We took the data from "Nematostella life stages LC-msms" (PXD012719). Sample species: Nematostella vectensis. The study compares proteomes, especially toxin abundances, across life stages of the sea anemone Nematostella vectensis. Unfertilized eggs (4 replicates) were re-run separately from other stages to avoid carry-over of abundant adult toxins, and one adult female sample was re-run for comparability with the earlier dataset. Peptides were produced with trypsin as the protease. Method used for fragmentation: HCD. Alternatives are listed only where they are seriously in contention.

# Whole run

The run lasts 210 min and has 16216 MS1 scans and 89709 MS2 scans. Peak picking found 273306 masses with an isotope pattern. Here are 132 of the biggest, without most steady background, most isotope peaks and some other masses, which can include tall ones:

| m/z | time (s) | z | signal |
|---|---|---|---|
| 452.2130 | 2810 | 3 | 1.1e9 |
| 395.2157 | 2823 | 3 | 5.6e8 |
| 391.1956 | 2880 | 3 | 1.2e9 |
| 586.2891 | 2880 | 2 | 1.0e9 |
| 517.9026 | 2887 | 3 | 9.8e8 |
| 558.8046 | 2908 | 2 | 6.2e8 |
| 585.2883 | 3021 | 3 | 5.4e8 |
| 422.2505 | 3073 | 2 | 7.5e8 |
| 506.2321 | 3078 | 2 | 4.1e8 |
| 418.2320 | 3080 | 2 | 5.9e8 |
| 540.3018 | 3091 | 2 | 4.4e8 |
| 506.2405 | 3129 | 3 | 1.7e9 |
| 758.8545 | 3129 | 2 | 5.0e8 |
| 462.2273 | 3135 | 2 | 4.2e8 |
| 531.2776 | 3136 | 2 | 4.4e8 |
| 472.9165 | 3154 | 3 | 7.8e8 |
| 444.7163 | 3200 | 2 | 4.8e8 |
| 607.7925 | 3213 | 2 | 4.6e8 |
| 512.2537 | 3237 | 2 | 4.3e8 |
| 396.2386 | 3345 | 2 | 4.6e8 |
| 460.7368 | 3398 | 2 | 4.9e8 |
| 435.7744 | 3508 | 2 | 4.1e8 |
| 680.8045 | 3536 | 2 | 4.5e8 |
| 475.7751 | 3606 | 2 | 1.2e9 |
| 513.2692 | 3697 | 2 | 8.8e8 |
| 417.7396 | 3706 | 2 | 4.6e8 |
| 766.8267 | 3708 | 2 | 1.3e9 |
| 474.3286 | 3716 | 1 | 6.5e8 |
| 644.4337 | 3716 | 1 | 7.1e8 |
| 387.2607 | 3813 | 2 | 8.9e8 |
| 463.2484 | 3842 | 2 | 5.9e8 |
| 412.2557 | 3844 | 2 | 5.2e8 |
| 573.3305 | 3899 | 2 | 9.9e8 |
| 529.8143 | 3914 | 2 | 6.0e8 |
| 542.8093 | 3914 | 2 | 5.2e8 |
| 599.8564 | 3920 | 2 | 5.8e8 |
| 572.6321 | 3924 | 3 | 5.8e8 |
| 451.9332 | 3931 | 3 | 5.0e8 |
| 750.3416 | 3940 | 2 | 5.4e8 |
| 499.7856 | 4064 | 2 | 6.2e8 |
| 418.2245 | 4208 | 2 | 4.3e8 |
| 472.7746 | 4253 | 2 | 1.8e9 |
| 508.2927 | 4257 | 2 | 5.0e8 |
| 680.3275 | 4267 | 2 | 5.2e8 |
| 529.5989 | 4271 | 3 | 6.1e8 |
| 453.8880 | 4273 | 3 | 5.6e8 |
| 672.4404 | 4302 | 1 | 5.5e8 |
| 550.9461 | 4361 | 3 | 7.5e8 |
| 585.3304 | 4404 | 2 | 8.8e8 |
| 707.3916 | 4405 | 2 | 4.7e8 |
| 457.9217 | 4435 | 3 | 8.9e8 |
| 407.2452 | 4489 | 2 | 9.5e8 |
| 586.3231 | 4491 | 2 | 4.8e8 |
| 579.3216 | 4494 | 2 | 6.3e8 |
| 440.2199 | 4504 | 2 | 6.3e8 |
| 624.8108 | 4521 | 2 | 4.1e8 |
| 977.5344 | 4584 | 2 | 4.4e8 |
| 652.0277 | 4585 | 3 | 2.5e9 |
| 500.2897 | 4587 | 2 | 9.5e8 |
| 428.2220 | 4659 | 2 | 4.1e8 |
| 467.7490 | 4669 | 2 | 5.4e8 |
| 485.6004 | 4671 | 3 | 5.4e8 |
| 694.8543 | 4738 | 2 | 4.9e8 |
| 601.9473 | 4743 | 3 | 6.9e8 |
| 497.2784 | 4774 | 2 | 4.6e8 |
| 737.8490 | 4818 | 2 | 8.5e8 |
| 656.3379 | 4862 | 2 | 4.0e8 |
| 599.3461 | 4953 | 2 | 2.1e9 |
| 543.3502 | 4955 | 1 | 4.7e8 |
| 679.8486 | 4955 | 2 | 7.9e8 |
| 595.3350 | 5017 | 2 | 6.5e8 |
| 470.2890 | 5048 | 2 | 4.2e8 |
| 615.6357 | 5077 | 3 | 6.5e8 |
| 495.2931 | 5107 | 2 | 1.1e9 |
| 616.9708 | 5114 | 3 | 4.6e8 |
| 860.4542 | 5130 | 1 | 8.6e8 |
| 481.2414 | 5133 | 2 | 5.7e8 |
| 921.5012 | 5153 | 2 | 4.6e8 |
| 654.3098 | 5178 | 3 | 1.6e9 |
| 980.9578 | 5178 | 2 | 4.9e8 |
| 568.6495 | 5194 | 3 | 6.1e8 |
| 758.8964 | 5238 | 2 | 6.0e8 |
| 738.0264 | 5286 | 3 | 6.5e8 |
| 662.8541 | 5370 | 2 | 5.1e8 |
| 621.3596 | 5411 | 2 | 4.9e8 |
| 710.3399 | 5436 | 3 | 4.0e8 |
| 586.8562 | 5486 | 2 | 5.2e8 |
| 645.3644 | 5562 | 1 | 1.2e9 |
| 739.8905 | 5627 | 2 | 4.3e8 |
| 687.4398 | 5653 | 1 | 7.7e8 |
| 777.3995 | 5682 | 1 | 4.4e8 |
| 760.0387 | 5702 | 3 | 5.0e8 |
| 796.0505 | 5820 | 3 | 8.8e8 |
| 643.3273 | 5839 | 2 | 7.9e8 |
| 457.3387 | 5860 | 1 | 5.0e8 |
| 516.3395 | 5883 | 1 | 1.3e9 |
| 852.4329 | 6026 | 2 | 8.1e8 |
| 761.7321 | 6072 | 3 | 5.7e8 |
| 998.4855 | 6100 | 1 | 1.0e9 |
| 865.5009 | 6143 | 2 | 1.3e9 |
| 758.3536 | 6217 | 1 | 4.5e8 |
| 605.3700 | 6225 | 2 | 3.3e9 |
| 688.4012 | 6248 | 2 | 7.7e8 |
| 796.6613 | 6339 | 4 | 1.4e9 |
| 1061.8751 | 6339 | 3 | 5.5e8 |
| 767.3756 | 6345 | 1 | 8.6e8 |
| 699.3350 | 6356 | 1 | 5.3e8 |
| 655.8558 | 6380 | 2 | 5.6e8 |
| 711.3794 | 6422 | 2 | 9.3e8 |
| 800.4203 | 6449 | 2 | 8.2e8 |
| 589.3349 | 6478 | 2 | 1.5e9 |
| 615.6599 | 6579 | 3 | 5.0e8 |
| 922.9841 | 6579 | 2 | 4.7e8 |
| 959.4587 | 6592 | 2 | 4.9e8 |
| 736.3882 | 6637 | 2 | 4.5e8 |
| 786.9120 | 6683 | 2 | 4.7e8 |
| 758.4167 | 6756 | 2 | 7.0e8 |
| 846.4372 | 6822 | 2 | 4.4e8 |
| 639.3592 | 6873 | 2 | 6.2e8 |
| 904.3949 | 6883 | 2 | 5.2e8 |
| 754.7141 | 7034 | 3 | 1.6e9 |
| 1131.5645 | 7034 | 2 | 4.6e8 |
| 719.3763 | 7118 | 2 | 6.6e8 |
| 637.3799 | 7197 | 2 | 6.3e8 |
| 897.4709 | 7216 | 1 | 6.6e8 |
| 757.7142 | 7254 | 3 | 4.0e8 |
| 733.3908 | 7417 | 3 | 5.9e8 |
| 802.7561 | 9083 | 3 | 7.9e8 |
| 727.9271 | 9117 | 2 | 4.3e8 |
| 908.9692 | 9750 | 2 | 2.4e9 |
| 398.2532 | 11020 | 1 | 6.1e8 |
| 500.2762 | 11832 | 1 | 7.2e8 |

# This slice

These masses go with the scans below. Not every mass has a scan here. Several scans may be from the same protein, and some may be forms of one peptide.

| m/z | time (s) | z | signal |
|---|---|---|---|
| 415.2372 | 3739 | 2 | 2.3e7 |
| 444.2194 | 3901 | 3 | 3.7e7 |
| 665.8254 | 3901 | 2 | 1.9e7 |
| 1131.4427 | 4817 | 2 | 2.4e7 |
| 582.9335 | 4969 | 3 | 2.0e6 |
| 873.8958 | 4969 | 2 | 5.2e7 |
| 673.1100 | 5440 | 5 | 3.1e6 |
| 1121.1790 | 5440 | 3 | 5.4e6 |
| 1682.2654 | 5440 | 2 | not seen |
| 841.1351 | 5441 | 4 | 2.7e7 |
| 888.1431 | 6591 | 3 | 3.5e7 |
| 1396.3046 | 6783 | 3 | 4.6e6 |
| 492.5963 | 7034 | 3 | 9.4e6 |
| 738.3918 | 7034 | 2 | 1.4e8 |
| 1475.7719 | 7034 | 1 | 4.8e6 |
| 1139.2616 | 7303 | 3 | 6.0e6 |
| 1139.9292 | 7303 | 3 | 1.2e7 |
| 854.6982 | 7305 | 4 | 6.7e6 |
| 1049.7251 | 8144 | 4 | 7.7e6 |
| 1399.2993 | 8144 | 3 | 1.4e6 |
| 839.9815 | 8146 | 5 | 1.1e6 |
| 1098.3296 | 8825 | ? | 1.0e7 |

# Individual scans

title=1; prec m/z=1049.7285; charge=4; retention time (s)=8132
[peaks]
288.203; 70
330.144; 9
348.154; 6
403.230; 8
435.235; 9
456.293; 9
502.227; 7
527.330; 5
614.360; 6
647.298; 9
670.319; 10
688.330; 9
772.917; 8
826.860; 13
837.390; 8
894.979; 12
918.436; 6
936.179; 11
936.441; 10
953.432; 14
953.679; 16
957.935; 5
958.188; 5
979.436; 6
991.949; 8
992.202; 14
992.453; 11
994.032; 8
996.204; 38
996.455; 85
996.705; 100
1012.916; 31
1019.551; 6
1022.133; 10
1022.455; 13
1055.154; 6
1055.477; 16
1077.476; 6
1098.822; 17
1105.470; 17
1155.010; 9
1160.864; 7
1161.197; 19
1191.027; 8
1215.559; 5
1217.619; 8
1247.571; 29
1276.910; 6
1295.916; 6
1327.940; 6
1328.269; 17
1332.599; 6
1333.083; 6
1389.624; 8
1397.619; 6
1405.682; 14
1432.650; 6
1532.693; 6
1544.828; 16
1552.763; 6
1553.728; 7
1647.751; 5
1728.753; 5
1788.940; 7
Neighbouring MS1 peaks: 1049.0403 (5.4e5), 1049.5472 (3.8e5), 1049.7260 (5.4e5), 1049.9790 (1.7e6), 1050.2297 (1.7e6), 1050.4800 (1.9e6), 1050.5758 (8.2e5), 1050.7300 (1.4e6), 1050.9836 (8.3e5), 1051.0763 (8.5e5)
First choice: DVPGSPYSVMVEAAEAVNAVGKPC(cam)DC(cam)C(cam)LPGRFDEDDLR
Match confidence: probable
Other candidates: nothing close
Protein: Calponin-homology (CH) domain-containing protein (NEMVEDRAFT_v1g239614, A7RNL3)
Peak labels: y2 at 288.203 | y3 at 403.230 | y5 at 647.298 | y13++ at 826.860 | y16++ at 1012.916 | y18++ at 1105.470 | y19++ at 1155.010 | y21++ at 1247.571 | y27+++ at 1022.133 | y28+++ at 1055.154 | y29++ at 1647.751 | y29+++ at 1098.822 | y31+++ at 1160.864 | y36+++ at 1327.940 | y36++++ at 996.204 | b13 at 1332.599 | b15 at 1532.693 | b27++ at 1432.650 | int(SPY-H2O) at 330.144 | int(SPY) at 348.154 | int(PGSPY) at 502.227 | y36++++ 13C at 996.455 | y36++++ 13C2 at 996.705 | y31+++ 13C at 1161.197 | y36+++ 13C at 1328.269

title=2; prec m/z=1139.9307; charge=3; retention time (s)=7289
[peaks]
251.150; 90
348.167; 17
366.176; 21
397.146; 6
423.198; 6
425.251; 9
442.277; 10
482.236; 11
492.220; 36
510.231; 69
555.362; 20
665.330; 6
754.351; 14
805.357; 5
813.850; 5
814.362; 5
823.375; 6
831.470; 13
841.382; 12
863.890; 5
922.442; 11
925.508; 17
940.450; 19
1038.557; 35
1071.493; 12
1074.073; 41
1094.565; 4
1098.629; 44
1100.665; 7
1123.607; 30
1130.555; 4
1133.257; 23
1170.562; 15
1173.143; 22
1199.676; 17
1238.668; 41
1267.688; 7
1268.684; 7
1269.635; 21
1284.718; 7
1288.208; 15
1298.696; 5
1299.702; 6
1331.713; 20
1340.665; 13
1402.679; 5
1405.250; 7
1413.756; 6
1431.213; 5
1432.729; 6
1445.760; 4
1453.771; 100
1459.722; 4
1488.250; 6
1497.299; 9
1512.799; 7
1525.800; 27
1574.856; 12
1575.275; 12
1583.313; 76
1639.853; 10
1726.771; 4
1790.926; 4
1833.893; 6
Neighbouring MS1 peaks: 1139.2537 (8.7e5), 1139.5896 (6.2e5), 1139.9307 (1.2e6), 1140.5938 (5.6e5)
First choice: HIDGSPFSVMVVAPEANAIGRPC(cam)GVGLEIPGLR selected as M+2
Match confidence: confident
Other candidates: nothing close
Protein: Calponin-homology (CH) domain-containing protein (NEMVEDRAFT_v1g239614, A7RNL3)
Peak labels: y4 at 442.277 | y5 at 555.362 | y12 at 1267.688 | y18++ at 925.508 | y20++ at 1038.557 | y21++ at 1074.073 | y22++ at 1123.607 | y23++ at 1173.143 | y24++ at 1238.668 | y25++ at 1288.208 | y26++ at 1331.713 | y27++ at 1405.250 | y28++ at 1453.771 | y29++ at 1497.299 | y30++ at 1525.800 | y31++ at 1583.313 | y32++ at 1639.853 | b2 at 251.150 | b3 at 366.176 | b4 at 423.198 | b5 at 510.231 | b7 at 754.351 | b8 at 841.382 | b9 at 940.450 | b10 at 1071.493 | b11 at 1170.562 | b12 at 1269.635 | b13 at 1340.665 | b28++ at 1431.213 | y4-NH3 at 425.251 | b3-H2O at 348.167 | b5-H2O at 492.220 | b8-H2O at 823.375 | b9-H2O at 922.442 | a5 at 482.236 | precursor-H2O+++ at 1133.257 | y12 13C at 1268.684

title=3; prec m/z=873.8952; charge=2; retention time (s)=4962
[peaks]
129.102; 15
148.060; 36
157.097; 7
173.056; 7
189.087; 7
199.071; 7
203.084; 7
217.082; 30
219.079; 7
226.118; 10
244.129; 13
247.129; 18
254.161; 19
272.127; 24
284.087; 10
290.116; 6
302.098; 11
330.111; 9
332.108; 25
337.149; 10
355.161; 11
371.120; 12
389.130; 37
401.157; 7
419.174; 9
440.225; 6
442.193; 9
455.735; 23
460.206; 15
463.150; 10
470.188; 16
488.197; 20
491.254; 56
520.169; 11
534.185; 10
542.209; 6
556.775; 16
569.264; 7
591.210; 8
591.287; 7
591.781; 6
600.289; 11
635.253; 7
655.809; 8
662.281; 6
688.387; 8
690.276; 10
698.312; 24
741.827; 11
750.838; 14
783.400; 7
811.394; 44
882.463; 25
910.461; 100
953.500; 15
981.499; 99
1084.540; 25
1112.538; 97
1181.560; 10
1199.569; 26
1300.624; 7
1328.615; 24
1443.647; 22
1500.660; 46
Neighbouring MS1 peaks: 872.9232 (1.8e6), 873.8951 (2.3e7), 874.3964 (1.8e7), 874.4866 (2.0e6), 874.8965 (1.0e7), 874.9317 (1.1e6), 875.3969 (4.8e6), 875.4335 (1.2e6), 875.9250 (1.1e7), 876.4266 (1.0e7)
First choice: RPGEEEIVAMSEDGVE
Match confidence: confident
Other candidates: nothing close
Protein: Calponin-homology (CH) domain-containing protein (NEMVEDRAFT_v1g239614, A7RNL3)
Peak labels: y1 at 148.060 | y2 at 247.129 | y4 at 419.174 | y6 at 635.253 | b2 at 254.161 | b4 at 440.225 | b5 at 569.264 | b6 at 698.312 | b7 at 811.394 | b8 at 910.461 | b8++ at 455.735 | b9 at 981.499 | b9++ at 491.254 | b10 at 1112.538 | b10++ at 556.775 | b11 at 1199.569 | b11++ at 600.289 | b12 at 1328.615 | b13 at 1443.647 | b14 at 1500.660 | b14++ at 750.838 | b11-H2O at 1181.560 | b11-H2O++ at 591.287 | b11-NH3++ at 591.781 | b12-H2O++ at 655.809 | b14-H2O++ at 741.827 | a7 at 783.400 | a8 at 882.463 | a9 at 953.500 | a10 at 1084.540 | a12 at 1300.624 | int(GV-CO) at 129.102 | int(GV) at 157.097 | int(DG) at 173.056 | int(SE-CO) at 189.087 | int(SE-H2O) at 199.071 | int(AM) at 203.084 | int(SE) at 217.082 | int(MS) at 219.079 | int(DGV) at 272.127 | int(EDG-H2O) at 284.087 | int(AMS) at 290.116 | int(EDG) at 302.098 | int(SED) at 332.108 | int(SEDG) at 389.130 | int(MSED) at 463.150 | int(PGEEE) at 542.209

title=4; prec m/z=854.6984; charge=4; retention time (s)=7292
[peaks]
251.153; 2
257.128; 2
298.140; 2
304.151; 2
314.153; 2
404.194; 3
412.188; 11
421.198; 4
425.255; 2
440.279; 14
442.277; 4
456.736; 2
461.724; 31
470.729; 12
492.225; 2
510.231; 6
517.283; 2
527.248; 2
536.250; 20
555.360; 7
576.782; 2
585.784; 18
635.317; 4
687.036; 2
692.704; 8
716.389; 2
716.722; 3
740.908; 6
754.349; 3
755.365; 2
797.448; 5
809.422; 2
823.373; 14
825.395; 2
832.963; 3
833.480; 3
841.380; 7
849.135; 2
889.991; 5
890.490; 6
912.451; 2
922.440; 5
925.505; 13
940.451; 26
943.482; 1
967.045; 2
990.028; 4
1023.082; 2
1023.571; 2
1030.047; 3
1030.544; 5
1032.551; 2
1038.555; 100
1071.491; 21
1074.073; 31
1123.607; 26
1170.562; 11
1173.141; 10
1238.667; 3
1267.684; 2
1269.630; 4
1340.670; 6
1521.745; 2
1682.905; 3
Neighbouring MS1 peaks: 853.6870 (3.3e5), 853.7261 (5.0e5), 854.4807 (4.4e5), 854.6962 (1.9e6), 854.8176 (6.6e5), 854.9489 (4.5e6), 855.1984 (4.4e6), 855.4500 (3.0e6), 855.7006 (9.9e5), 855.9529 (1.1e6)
First choice: HIDGSPFSVMVVAPEANAIGRPC(cam)GVGLEIPGLR
Match confidence: confident
Other candidates: nothing close
Protein: Calponin-homology (CH) domain-containing protein (NEMVEDRAFT_v1g239614, A7RNL3)
Peak labels: y4 at 442.277 | y5 at 555.360 | y12 at 1267.684 | y14++ at 740.908 | y15++ at 797.448 | y16++ at 832.963 | y17++ at 889.991 | y18++ at 925.505 | y19++ at 990.028 | y20++ at 1038.555 | y20+++ at 692.704 | y21++ at 1074.073 | y21+++ at 716.389 | y22++ at 1123.607 | y23++ at 1173.141 | y24++ at 1238.667 | b2 at 251.153 | b5 at 510.231 | b7 at 754.349 | b8 at 841.380 | b8++ at 421.198 | b9 at 940.451 | b9++ at 470.729 | b10 at 1071.491 | b10++ at 536.250 | b11 at 1170.562 | b11++ at 585.784 | b12 at 1269.630 | b12++ at 635.317 | b13 at 1340.670 | y4-NH3 at 425.255 | y20-NH3++ at 1030.047 | b5-H2O at 492.225 | b8-H2O at 823.373 | b8-H2O++ at 412.188 | b9-H2O at 922.440 | b9-H2O++ at 461.724 | b10-H2O++ at 527.248 | b11-H2O++ at 576.782 | a9 at 912.451 | int(APE) at 298.140 | y21+++ 13C at 716.722 | y17++ 13C at 890.490 | y20-NH3++ 13C at 1030.544

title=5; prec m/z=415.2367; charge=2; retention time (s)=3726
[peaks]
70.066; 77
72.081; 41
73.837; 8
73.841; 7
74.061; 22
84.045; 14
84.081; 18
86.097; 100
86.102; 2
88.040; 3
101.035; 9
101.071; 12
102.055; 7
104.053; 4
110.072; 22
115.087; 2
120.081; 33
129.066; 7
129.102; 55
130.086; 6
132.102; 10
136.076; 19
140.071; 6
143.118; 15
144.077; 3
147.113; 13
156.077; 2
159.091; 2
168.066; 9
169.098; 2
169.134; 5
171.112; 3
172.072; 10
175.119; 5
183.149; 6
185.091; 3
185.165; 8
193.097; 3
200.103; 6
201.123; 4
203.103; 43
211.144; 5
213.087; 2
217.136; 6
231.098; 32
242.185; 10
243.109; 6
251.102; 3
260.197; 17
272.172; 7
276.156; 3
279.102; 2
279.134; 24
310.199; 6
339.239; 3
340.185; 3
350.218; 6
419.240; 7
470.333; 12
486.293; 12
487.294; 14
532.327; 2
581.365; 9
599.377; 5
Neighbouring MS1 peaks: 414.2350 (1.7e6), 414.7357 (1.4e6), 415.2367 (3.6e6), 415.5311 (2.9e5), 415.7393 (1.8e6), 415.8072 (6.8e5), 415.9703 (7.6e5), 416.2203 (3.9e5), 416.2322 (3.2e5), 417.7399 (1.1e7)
First choice: TEEPLKL
Match confidence: unlikely
Other candidates: nothing close
Protein: Calponin-homology (CH) domain-containing protein (NEMVEDRAFT_v1g239614, A7RNL3), if the peptide is right
Peak labels: y1 at 132.102 | y2 at 260.197 | y4 at 470.333 | y5 at 599.377 | b2 at 231.098 | y2-H2O at 242.185 | y5-H2O at 581.365 | b2-H2O at 213.087 | a1 at 74.061 | a2 at 203.103 | int(PLK) at 339.239 | int(EPL) at 340.185 | Imm-P at 70.066 | Imm-E-H2O at 84.045 | Imm-K-NH3 at 84.081 | Imm-L/I at 86.097 | Imm-E at 102.055

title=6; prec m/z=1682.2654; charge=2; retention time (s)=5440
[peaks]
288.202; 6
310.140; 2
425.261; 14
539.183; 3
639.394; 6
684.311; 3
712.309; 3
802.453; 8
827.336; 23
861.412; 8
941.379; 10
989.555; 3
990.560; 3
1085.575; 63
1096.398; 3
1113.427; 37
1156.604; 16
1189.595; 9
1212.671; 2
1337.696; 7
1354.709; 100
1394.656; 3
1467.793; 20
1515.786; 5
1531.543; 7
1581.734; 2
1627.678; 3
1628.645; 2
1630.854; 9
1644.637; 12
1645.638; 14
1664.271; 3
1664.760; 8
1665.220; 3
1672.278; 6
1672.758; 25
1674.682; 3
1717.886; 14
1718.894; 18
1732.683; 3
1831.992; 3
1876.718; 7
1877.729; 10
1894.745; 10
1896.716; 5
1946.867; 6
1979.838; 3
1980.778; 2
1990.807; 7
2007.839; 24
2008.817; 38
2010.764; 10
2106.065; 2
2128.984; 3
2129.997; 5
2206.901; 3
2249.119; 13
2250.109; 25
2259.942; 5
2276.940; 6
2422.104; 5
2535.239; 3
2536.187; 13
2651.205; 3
First choice: AEITC(cam)HDNGDGSC(cam)NISYLPTAPGEYTIHIR selected as M+2
Match confidence: probable
Other candidates: nothing close
Protein: Calponin-homology (CH) domain-containing protein (NEMVEDRAFT_v1g239614, A7RNL3)
Peak labels: y2 at 288.202 | y3 at 425.261 | y5 at 639.394 | y6 at 802.453 | y9 at 1085.575 | y10 at 1156.604 | y12 at 1354.709 | y13 at 1467.793 | y14 at 1630.854 | y15 at 1717.886 | y20 at 2249.119 | b6 at 712.309 | b7 at 827.336 | b8 at 941.379 | b10 at 1113.427 | b14 at 1531.543 | b15 at 1644.637 | b17 at 1894.745 | b18 at 2007.839 | b21 at 2276.940 | y12-NH3 at 1337.696 | b10-NH3 at 1096.398 | b17-H2O at 1876.718 | b17-NH3 at 1877.729 | b18-NH3 at 1990.807 | b21-NH3 at 2259.942 | a6 at 684.311 | precursor-H2O++ at 1672.278 | precursor-NH3++ at 1672.758 | b15 13C at 1645.638 | y15 13C at 1718.894 | y20 13C at 2250.109

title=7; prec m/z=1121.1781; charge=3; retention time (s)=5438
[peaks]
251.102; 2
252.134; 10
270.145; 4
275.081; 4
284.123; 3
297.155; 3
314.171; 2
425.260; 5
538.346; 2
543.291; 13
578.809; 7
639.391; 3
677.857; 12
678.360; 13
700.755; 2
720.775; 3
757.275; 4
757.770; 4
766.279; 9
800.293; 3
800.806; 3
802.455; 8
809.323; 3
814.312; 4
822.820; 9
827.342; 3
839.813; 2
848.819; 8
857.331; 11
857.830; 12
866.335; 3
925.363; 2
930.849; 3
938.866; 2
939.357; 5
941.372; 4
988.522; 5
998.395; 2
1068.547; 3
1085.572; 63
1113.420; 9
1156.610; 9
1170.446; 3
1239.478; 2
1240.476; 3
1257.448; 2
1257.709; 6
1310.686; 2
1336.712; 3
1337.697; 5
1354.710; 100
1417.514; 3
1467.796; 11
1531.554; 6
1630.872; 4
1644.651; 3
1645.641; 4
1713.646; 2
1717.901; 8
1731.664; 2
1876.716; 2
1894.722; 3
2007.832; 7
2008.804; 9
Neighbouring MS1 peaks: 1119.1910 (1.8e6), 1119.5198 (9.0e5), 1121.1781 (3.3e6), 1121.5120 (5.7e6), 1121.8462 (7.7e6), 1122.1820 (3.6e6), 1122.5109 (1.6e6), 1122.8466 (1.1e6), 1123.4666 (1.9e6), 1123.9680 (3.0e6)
First choice: AEITC(cam)HDNGDGSC(cam)NISYLPTAPGEYTIHIR
Match confidence: confident
Other candidates: nothing close
Protein: Calponin-homology (CH) domain-containing protein (NEMVEDRAFT_v1g239614, A7RNL3)
Peak labels: y3 at 425.260 | y4 at 538.346 | y5 at 639.391 | y6 at 802.455 | y8 at 988.522 | y9 at 1085.572 | y9++ at 543.291 | y10 at 1156.610 | y10++ at 578.809 | y12 at 1354.710 | y12++ at 677.857 | y13 at 1467.796 | y14 at 1630.872 | y15 at 1717.901 | b3 at 314.171 | b7 at 827.342 | b8 at 941.372 | b9 at 998.395 | b10 at 1113.420 | b11 at 1170.446 | b13 at 1417.514 | b14 at 1531.554 | b14++ at 766.279 | b15 at 1644.651 | b15++ at 822.820 | b16 at 1731.664 | b16++ at 866.335 | b17 at 1894.722 | b18 at 2007.832 | y9-NH3 at 1068.547 | y12-H2O at 1336.712 | y12-NH3 at 1337.697 | b7-H2O at 809.323 | b12-H2O at 1239.478 | b13-NH3++ at 700.755 | b14-H2O++ at 757.275 | b14-NH3++ at 757.770 | b15-NH3++ at 814.312 | b16-H2O at 1713.646 | b16-H2O++ at 857.331 | b16-NH3++ at 857.830 | b17-H2O at 1876.716 | b17-H2O++ at 938.866 | b17-NH3++ at 939.357 | int(SY) at 251.102 | int(PTA-H2O) at 252.134 | int(PTA) at 270.145 | int(C(cam)N) at 275.081 | int(PGE) at 284.123 | y12++ 13C at 678.360 | b12-H2O 13C at 1240.476

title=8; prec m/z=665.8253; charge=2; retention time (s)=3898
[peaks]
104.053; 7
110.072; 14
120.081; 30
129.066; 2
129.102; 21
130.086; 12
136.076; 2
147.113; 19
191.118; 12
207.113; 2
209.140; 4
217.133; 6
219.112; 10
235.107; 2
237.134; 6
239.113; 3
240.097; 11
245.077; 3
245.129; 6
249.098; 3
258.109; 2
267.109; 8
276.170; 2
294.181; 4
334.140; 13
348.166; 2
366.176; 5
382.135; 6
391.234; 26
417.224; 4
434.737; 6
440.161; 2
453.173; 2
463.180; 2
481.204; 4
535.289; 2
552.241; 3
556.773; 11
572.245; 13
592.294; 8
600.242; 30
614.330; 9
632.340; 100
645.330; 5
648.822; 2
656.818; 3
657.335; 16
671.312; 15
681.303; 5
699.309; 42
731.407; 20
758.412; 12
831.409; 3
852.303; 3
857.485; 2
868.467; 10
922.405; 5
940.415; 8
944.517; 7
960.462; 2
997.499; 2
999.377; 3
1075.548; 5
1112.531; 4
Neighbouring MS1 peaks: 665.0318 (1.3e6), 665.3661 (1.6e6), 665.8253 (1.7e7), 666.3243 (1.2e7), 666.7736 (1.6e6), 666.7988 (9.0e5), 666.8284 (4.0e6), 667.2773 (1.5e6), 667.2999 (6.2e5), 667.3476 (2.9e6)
First choice: FADEHVPGSPFK
Match confidence: confident
Other candidates: nothing close
Protein: Calponin-homology (CH) domain-containing protein (NEMVEDRAFT_v1g239614, A7RNL3)
Peak labels: y1 at 147.113 | y2 at 294.181 | y3 at 391.234 | y5 at 535.289 | y6 at 632.340 | y7 at 731.407 | y8 at 868.467 | y8++ at 434.737 | y10 at 1112.531 | y10++ at 556.773 | y11++ at 592.294 | b2 at 219.112 | b3 at 334.140 | b4 at 463.180 | b5 at 600.242 | b6 at 699.309 | b9 at 940.415 | y1-H2O at 129.102 | y1-NH3 at 130.086 | y2-H2O at 276.170 | y6-H2O at 614.330 | b6-H2O at 681.303 | b9-H2O at 922.405 | a2 at 191.118 | a5 at 572.245 | a6 at 671.312 | precursor-H2O++ at 656.818 | int(HV-CO) at 209.140 | int(PF-CO) at 217.133 | int(HV) at 237.134 | int(EH-CO) at 239.113 | int(DE) at 245.077 | int(PF) at 245.129 | int(EH-H2O) at 249.098 | int(EH) at 267.109 | int(EHV-H2O) at 348.166 | int(EHV) at 366.176 | int(DEH) at 382.135 | int(ADEH) at 453.173 | int(DEHV) at 481.204 | Imm-H at 110.072 | Imm-F at 120.081

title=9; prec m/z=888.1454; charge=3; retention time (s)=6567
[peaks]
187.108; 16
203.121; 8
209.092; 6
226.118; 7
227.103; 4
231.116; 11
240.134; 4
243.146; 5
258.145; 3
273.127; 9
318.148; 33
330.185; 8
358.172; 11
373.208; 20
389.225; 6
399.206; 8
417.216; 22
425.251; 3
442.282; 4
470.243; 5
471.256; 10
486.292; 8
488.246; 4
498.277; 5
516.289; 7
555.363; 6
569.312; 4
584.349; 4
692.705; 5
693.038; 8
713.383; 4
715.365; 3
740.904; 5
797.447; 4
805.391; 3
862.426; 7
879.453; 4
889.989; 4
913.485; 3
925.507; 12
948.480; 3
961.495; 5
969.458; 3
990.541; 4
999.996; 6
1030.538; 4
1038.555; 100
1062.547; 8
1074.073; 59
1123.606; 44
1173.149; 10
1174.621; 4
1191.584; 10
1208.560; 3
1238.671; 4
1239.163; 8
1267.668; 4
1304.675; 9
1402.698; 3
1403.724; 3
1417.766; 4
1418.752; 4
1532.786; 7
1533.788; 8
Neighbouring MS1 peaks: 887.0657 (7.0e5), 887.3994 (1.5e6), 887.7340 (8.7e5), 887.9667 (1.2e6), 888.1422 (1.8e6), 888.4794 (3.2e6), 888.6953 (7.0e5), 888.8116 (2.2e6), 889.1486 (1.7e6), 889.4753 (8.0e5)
Relative to scan 4, this peptide measures about 753.35 Da lighter. Recurring here: that scan's y15++, y17++, y18++, y20++, y21++, y22++, y23++ and y24++. Moved by the same mass: that scan's b10 to 318.148 (b3 here), b11 to 417.216 (b4 here), b12 to 516.289 (b5 here).
First choice: SVMVVAPEANAIGRPC(cam)GVGLEIPGLR
Match confidence: probable
Other candidates: nothing close
Protein: Calponin-homology (CH) domain-containing protein (NEMVEDRAFT_v1g239614, A7RNL3)
Peak labels: y4 at 442.282 | y5 at 555.363 | y14++ at 740.904 | y15++ at 797.447 | y17++ at 889.989 | y18++ at 925.507 | y20++ at 1038.555 | y21++ at 1074.073 | y22++ at 1123.606 | y23++ at 1173.149 | y24++ at 1238.671 | b2 at 187.108 | b3 at 318.148 | b4 at 417.216 | b5 at 516.289 | y4-NH3 at 425.251 | b4-H2O at 399.206 | b5-H2O at 498.277 | b6-H2O at 569.312 | int(VM-CO) at 203.121 | int(PE-H2O) at 209.092 | int(PE) at 227.103 | int(VM) at 231.116 | int(VMV) at 330.185 | y24++ 13C at 1239.163

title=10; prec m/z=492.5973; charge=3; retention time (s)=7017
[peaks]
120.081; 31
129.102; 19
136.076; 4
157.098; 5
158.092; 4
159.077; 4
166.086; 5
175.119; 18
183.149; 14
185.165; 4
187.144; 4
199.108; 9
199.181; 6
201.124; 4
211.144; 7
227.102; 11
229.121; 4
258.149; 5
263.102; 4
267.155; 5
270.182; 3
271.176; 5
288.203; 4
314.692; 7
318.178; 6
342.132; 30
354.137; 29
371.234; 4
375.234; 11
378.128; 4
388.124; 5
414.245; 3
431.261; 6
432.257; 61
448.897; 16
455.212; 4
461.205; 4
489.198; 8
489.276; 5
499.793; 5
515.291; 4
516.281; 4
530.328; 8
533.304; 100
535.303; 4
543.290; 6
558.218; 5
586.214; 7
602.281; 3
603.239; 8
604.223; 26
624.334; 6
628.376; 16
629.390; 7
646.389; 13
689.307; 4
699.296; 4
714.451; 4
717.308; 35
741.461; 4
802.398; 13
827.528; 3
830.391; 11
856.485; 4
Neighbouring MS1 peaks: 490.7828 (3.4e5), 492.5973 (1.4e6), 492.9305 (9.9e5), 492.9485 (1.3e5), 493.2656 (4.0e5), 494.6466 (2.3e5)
First choice: LPEDFDLLTGSLR
Match confidence: confident
Other candidates: nothing close
Protein: Calponin-homology (CH) domain-containing protein (NEMVEDRAFT_v1g239614, A7RNL3)
Peak labels: y1 at 175.119 | y2 at 288.203 | y3 at 375.234 | y4 at 432.257 | y5 at 533.304 | y5++ at 267.155 | y6 at 646.389 | b2 at 211.144 | b4 at 455.212 | b5 at 602.281 | b6 at 717.308 | b7 at 830.391 | y1-NH3 at 158.092 | y2-NH3 at 271.176 | y4-H2O at 414.245 | y5-H2O at 515.291 | y5-NH3 at 516.281 | y5-H2O++ at 258.149 | y6-H2O at 628.376 | y6-H2O++ at 314.692 | y7-H2O at 741.461 | y7-H2O++ at 371.234 | y8-H2O at 856.485 | b6-H2O at 699.296 | a2 at 183.149 | a7 at 802.398 | int(TG) at 159.077 | int(PE-CO) at 199.108 | int(SL) at 201.124 | int(PE) at 227.102 | int(DF) at 263.102 | int(PED) at 342.132 | int(DFD) at 378.128 | int(PEDF) at 489.198 | int(PEDFD) at 604.223 | Imm-F at 120.081

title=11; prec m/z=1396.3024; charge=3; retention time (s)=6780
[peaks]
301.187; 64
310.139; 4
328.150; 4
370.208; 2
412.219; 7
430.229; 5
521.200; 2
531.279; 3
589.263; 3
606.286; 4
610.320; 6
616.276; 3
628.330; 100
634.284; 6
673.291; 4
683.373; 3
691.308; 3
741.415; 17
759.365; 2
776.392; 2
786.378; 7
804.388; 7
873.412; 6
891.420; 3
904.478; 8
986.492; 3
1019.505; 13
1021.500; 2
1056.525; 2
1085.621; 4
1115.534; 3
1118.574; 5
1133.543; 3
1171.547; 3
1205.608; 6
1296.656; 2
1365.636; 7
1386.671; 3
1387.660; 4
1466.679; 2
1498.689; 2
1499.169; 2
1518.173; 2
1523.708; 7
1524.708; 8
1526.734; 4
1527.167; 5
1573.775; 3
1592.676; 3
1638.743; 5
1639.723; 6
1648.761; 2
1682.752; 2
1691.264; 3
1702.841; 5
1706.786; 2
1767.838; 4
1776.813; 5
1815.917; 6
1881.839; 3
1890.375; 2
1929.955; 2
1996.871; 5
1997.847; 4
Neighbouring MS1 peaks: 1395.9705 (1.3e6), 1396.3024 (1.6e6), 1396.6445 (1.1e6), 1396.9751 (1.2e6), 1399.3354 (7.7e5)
First choice: DAGYGGLGLSIEGPSKAEINC(cam)VDN(deam)EDGTC(cam)SVDYLPTEPGK selected as M+1
Match confidence: possible
Other candidates: DAGYGGLGLSIEGPSKAEIN(deam)C(cam)VDNEDGTC(cam)SVDYLPTEPGK selected as M+1 (unlikely); DAGYGGLGLSIEGPSKAEINC(cam)VDNEDGTC(cam)SVDYLPTEPGK selected as M+2 (unlikely)
Either deamidation, or the instrument picked a heavier isotope.
Protein: Calponin-homology (CH) domain-containing protein (NEMVEDRAFT_v1g239614, A7RNL3)
Peak labels (first sequence): y3 at 301.187 | y4 at 430.229 | y5 at 531.279 | y6 at 628.330 | y7 at 741.415 | y8 at 904.478 | y9 at 1019.505 | y10 at 1118.574 | y11 at 1205.608 | y12 at 1365.636 | y13 at 1466.679 | y14 at 1523.708 | y15 at 1638.743 | y18 at 1997.847 | y28++ at 1527.167 | y33++ at 1776.813 | y36++ at 1890.375 | b6 at 521.200 | b7 at 634.284 | b8 at 691.308 | b9 at 804.388 | b10 at 891.420 | b12 at 1133.543 | b17 at 1573.775 | b18 at 1702.841 | b19 at 1815.917 | b20 at 1929.955 | y4-H2O at 412.219 | y6-H2O at 610.320 | y28-H2O++ at 1518.173 | y30-NH3++ at 1639.723 | y31-H2O++ at 1682.752 | y36-NH3++ at 1881.839 | b7-H2O at 616.276 | b8-H2O at 673.291 | b9-H2O at 786.378 | b10-H2O at 873.412 | b11-H2O at 986.492 | b12-H2O at 1115.534 | a7 at 606.286 | a9 at 776.392 | int(PTE-H2O) at 310.139 | int(PTE) at 328.150 | int(GPSK) at 370.208 | y14 13C at 1524.708

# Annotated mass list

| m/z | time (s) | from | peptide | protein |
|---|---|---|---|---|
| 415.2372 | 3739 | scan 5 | TEEPLKL (only a guess) | Calponin-homology (CH) domain-containing protein (A7RNL3), if the peptide is right |
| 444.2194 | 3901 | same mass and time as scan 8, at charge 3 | FADEHVPGSPFK | Calponin-homology (CH) domain-containing protein (A7RNL3) |
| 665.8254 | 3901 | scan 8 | FADEHVPGSPFK | Calponin-homology (CH) domain-containing protein (A7RNL3) |
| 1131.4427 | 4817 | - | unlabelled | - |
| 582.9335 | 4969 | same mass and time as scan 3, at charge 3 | RPGEEEIVAMSEDGVE | Calponin-homology (CH) domain-containing protein (A7RNL3) |
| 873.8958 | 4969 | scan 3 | RPGEEEIVAMSEDGVE | Calponin-homology (CH) domain-containing protein (A7RNL3) |
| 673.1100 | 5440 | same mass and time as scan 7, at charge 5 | AEITC(cam)HDNGDGSC(cam)NISYLPTAPGEYTIHIR | Calponin-homology (CH) domain-containing protein (A7RNL3) |
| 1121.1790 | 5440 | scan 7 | AEITC(cam)HDNGDGSC(cam)NISYLPTAPGEYTIHIR | Calponin-homology (CH) domain-containing protein (A7RNL3) |
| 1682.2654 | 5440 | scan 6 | AEITC(cam)HDNGDGSC(cam)NISYLPTAPGEYTIHIR selected as M+2 | Calponin-homology (CH) domain-containing protein (A7RNL3) |
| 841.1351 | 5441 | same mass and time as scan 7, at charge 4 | AEITC(cam)HDNGDGSC(cam)NISYLPTAPGEYTIHIR | Calponin-homology (CH) domain-containing protein (A7RNL3) |
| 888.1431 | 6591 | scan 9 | SVMVVAPEANAIGRPC(cam)GVGLEIPGLR | Calponin-homology (CH) domain-containing protein (A7RNL3) |
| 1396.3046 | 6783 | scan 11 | DAGYGGLGLSIEGPSKAEINC(cam)VDN(deam)EDGTC(cam)SVDYLPTEPGK selected as M+1 (uncertain) | Calponin-homology (CH) domain-containing protein (A7RNL3) |
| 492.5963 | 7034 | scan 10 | LPEDFDLLTGSLR | Calponin-homology (CH) domain-containing protein (A7RNL3) |
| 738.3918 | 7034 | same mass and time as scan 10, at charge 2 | LPEDFDLLTGSLR | Calponin-homology (CH) domain-containing protein (A7RNL3) |
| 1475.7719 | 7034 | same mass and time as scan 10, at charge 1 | LPEDFDLLTGSLR | Calponin-homology (CH) domain-containing protein (A7RNL3) |
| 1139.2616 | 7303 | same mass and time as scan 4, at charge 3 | HIDGSPFSVMVVAPEANAIGRPC(cam)GVGLEIPGLR | Calponin-homology (CH) domain-containing protein (A7RNL3) |
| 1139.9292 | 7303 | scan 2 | HIDGSPFSVMVVAPEANAIGRPC(cam)GVGLEIPGLR selected as M+2 | Calponin-homology (CH) domain-containing protein (A7RNL3) |
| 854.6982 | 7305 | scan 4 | HIDGSPFSVMVVAPEANAIGRPC(cam)GVGLEIPGLR | Calponin-homology (CH) domain-containing protein (A7RNL3) |
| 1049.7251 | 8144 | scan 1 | DVPGSPYSVMVEAAEAVNAVGKPC(cam)DC(cam)C(cam)LPGRFDEDDLR | Calponin-homology (CH) domain-containing protein (A7RNL3) |
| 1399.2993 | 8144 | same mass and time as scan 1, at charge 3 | DVPGSPYSVMVEAAEAVNAVGKPC(cam)DC(cam)C(cam)LPGRFDEDDLR | Calponin-homology (CH) domain-containing protein (A7RNL3) |
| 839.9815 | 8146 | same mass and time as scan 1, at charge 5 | DVPGSPYSVMVEAAEAVNAVGKPC(cam)DC(cam)C(cam)LPGRFDEDDLR | Calponin-homology (CH) domain-containing protein (A7RNL3) |
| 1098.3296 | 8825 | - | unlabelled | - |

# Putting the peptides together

- Scans 1, 2, 3, 4, 6, 7, 8, 9, 10 and 11: 8 peptides of Calponin-homology (CH) domain-containing protein (NEMVEDRAFT_v1g239614, A7RNL3). These scans cover residues 2589-2626, 2675-2720, 2807-2846, 2853-2864, 2869-2884 and 3030-3059 of its 3367 residues. Scan 5 may belong here too.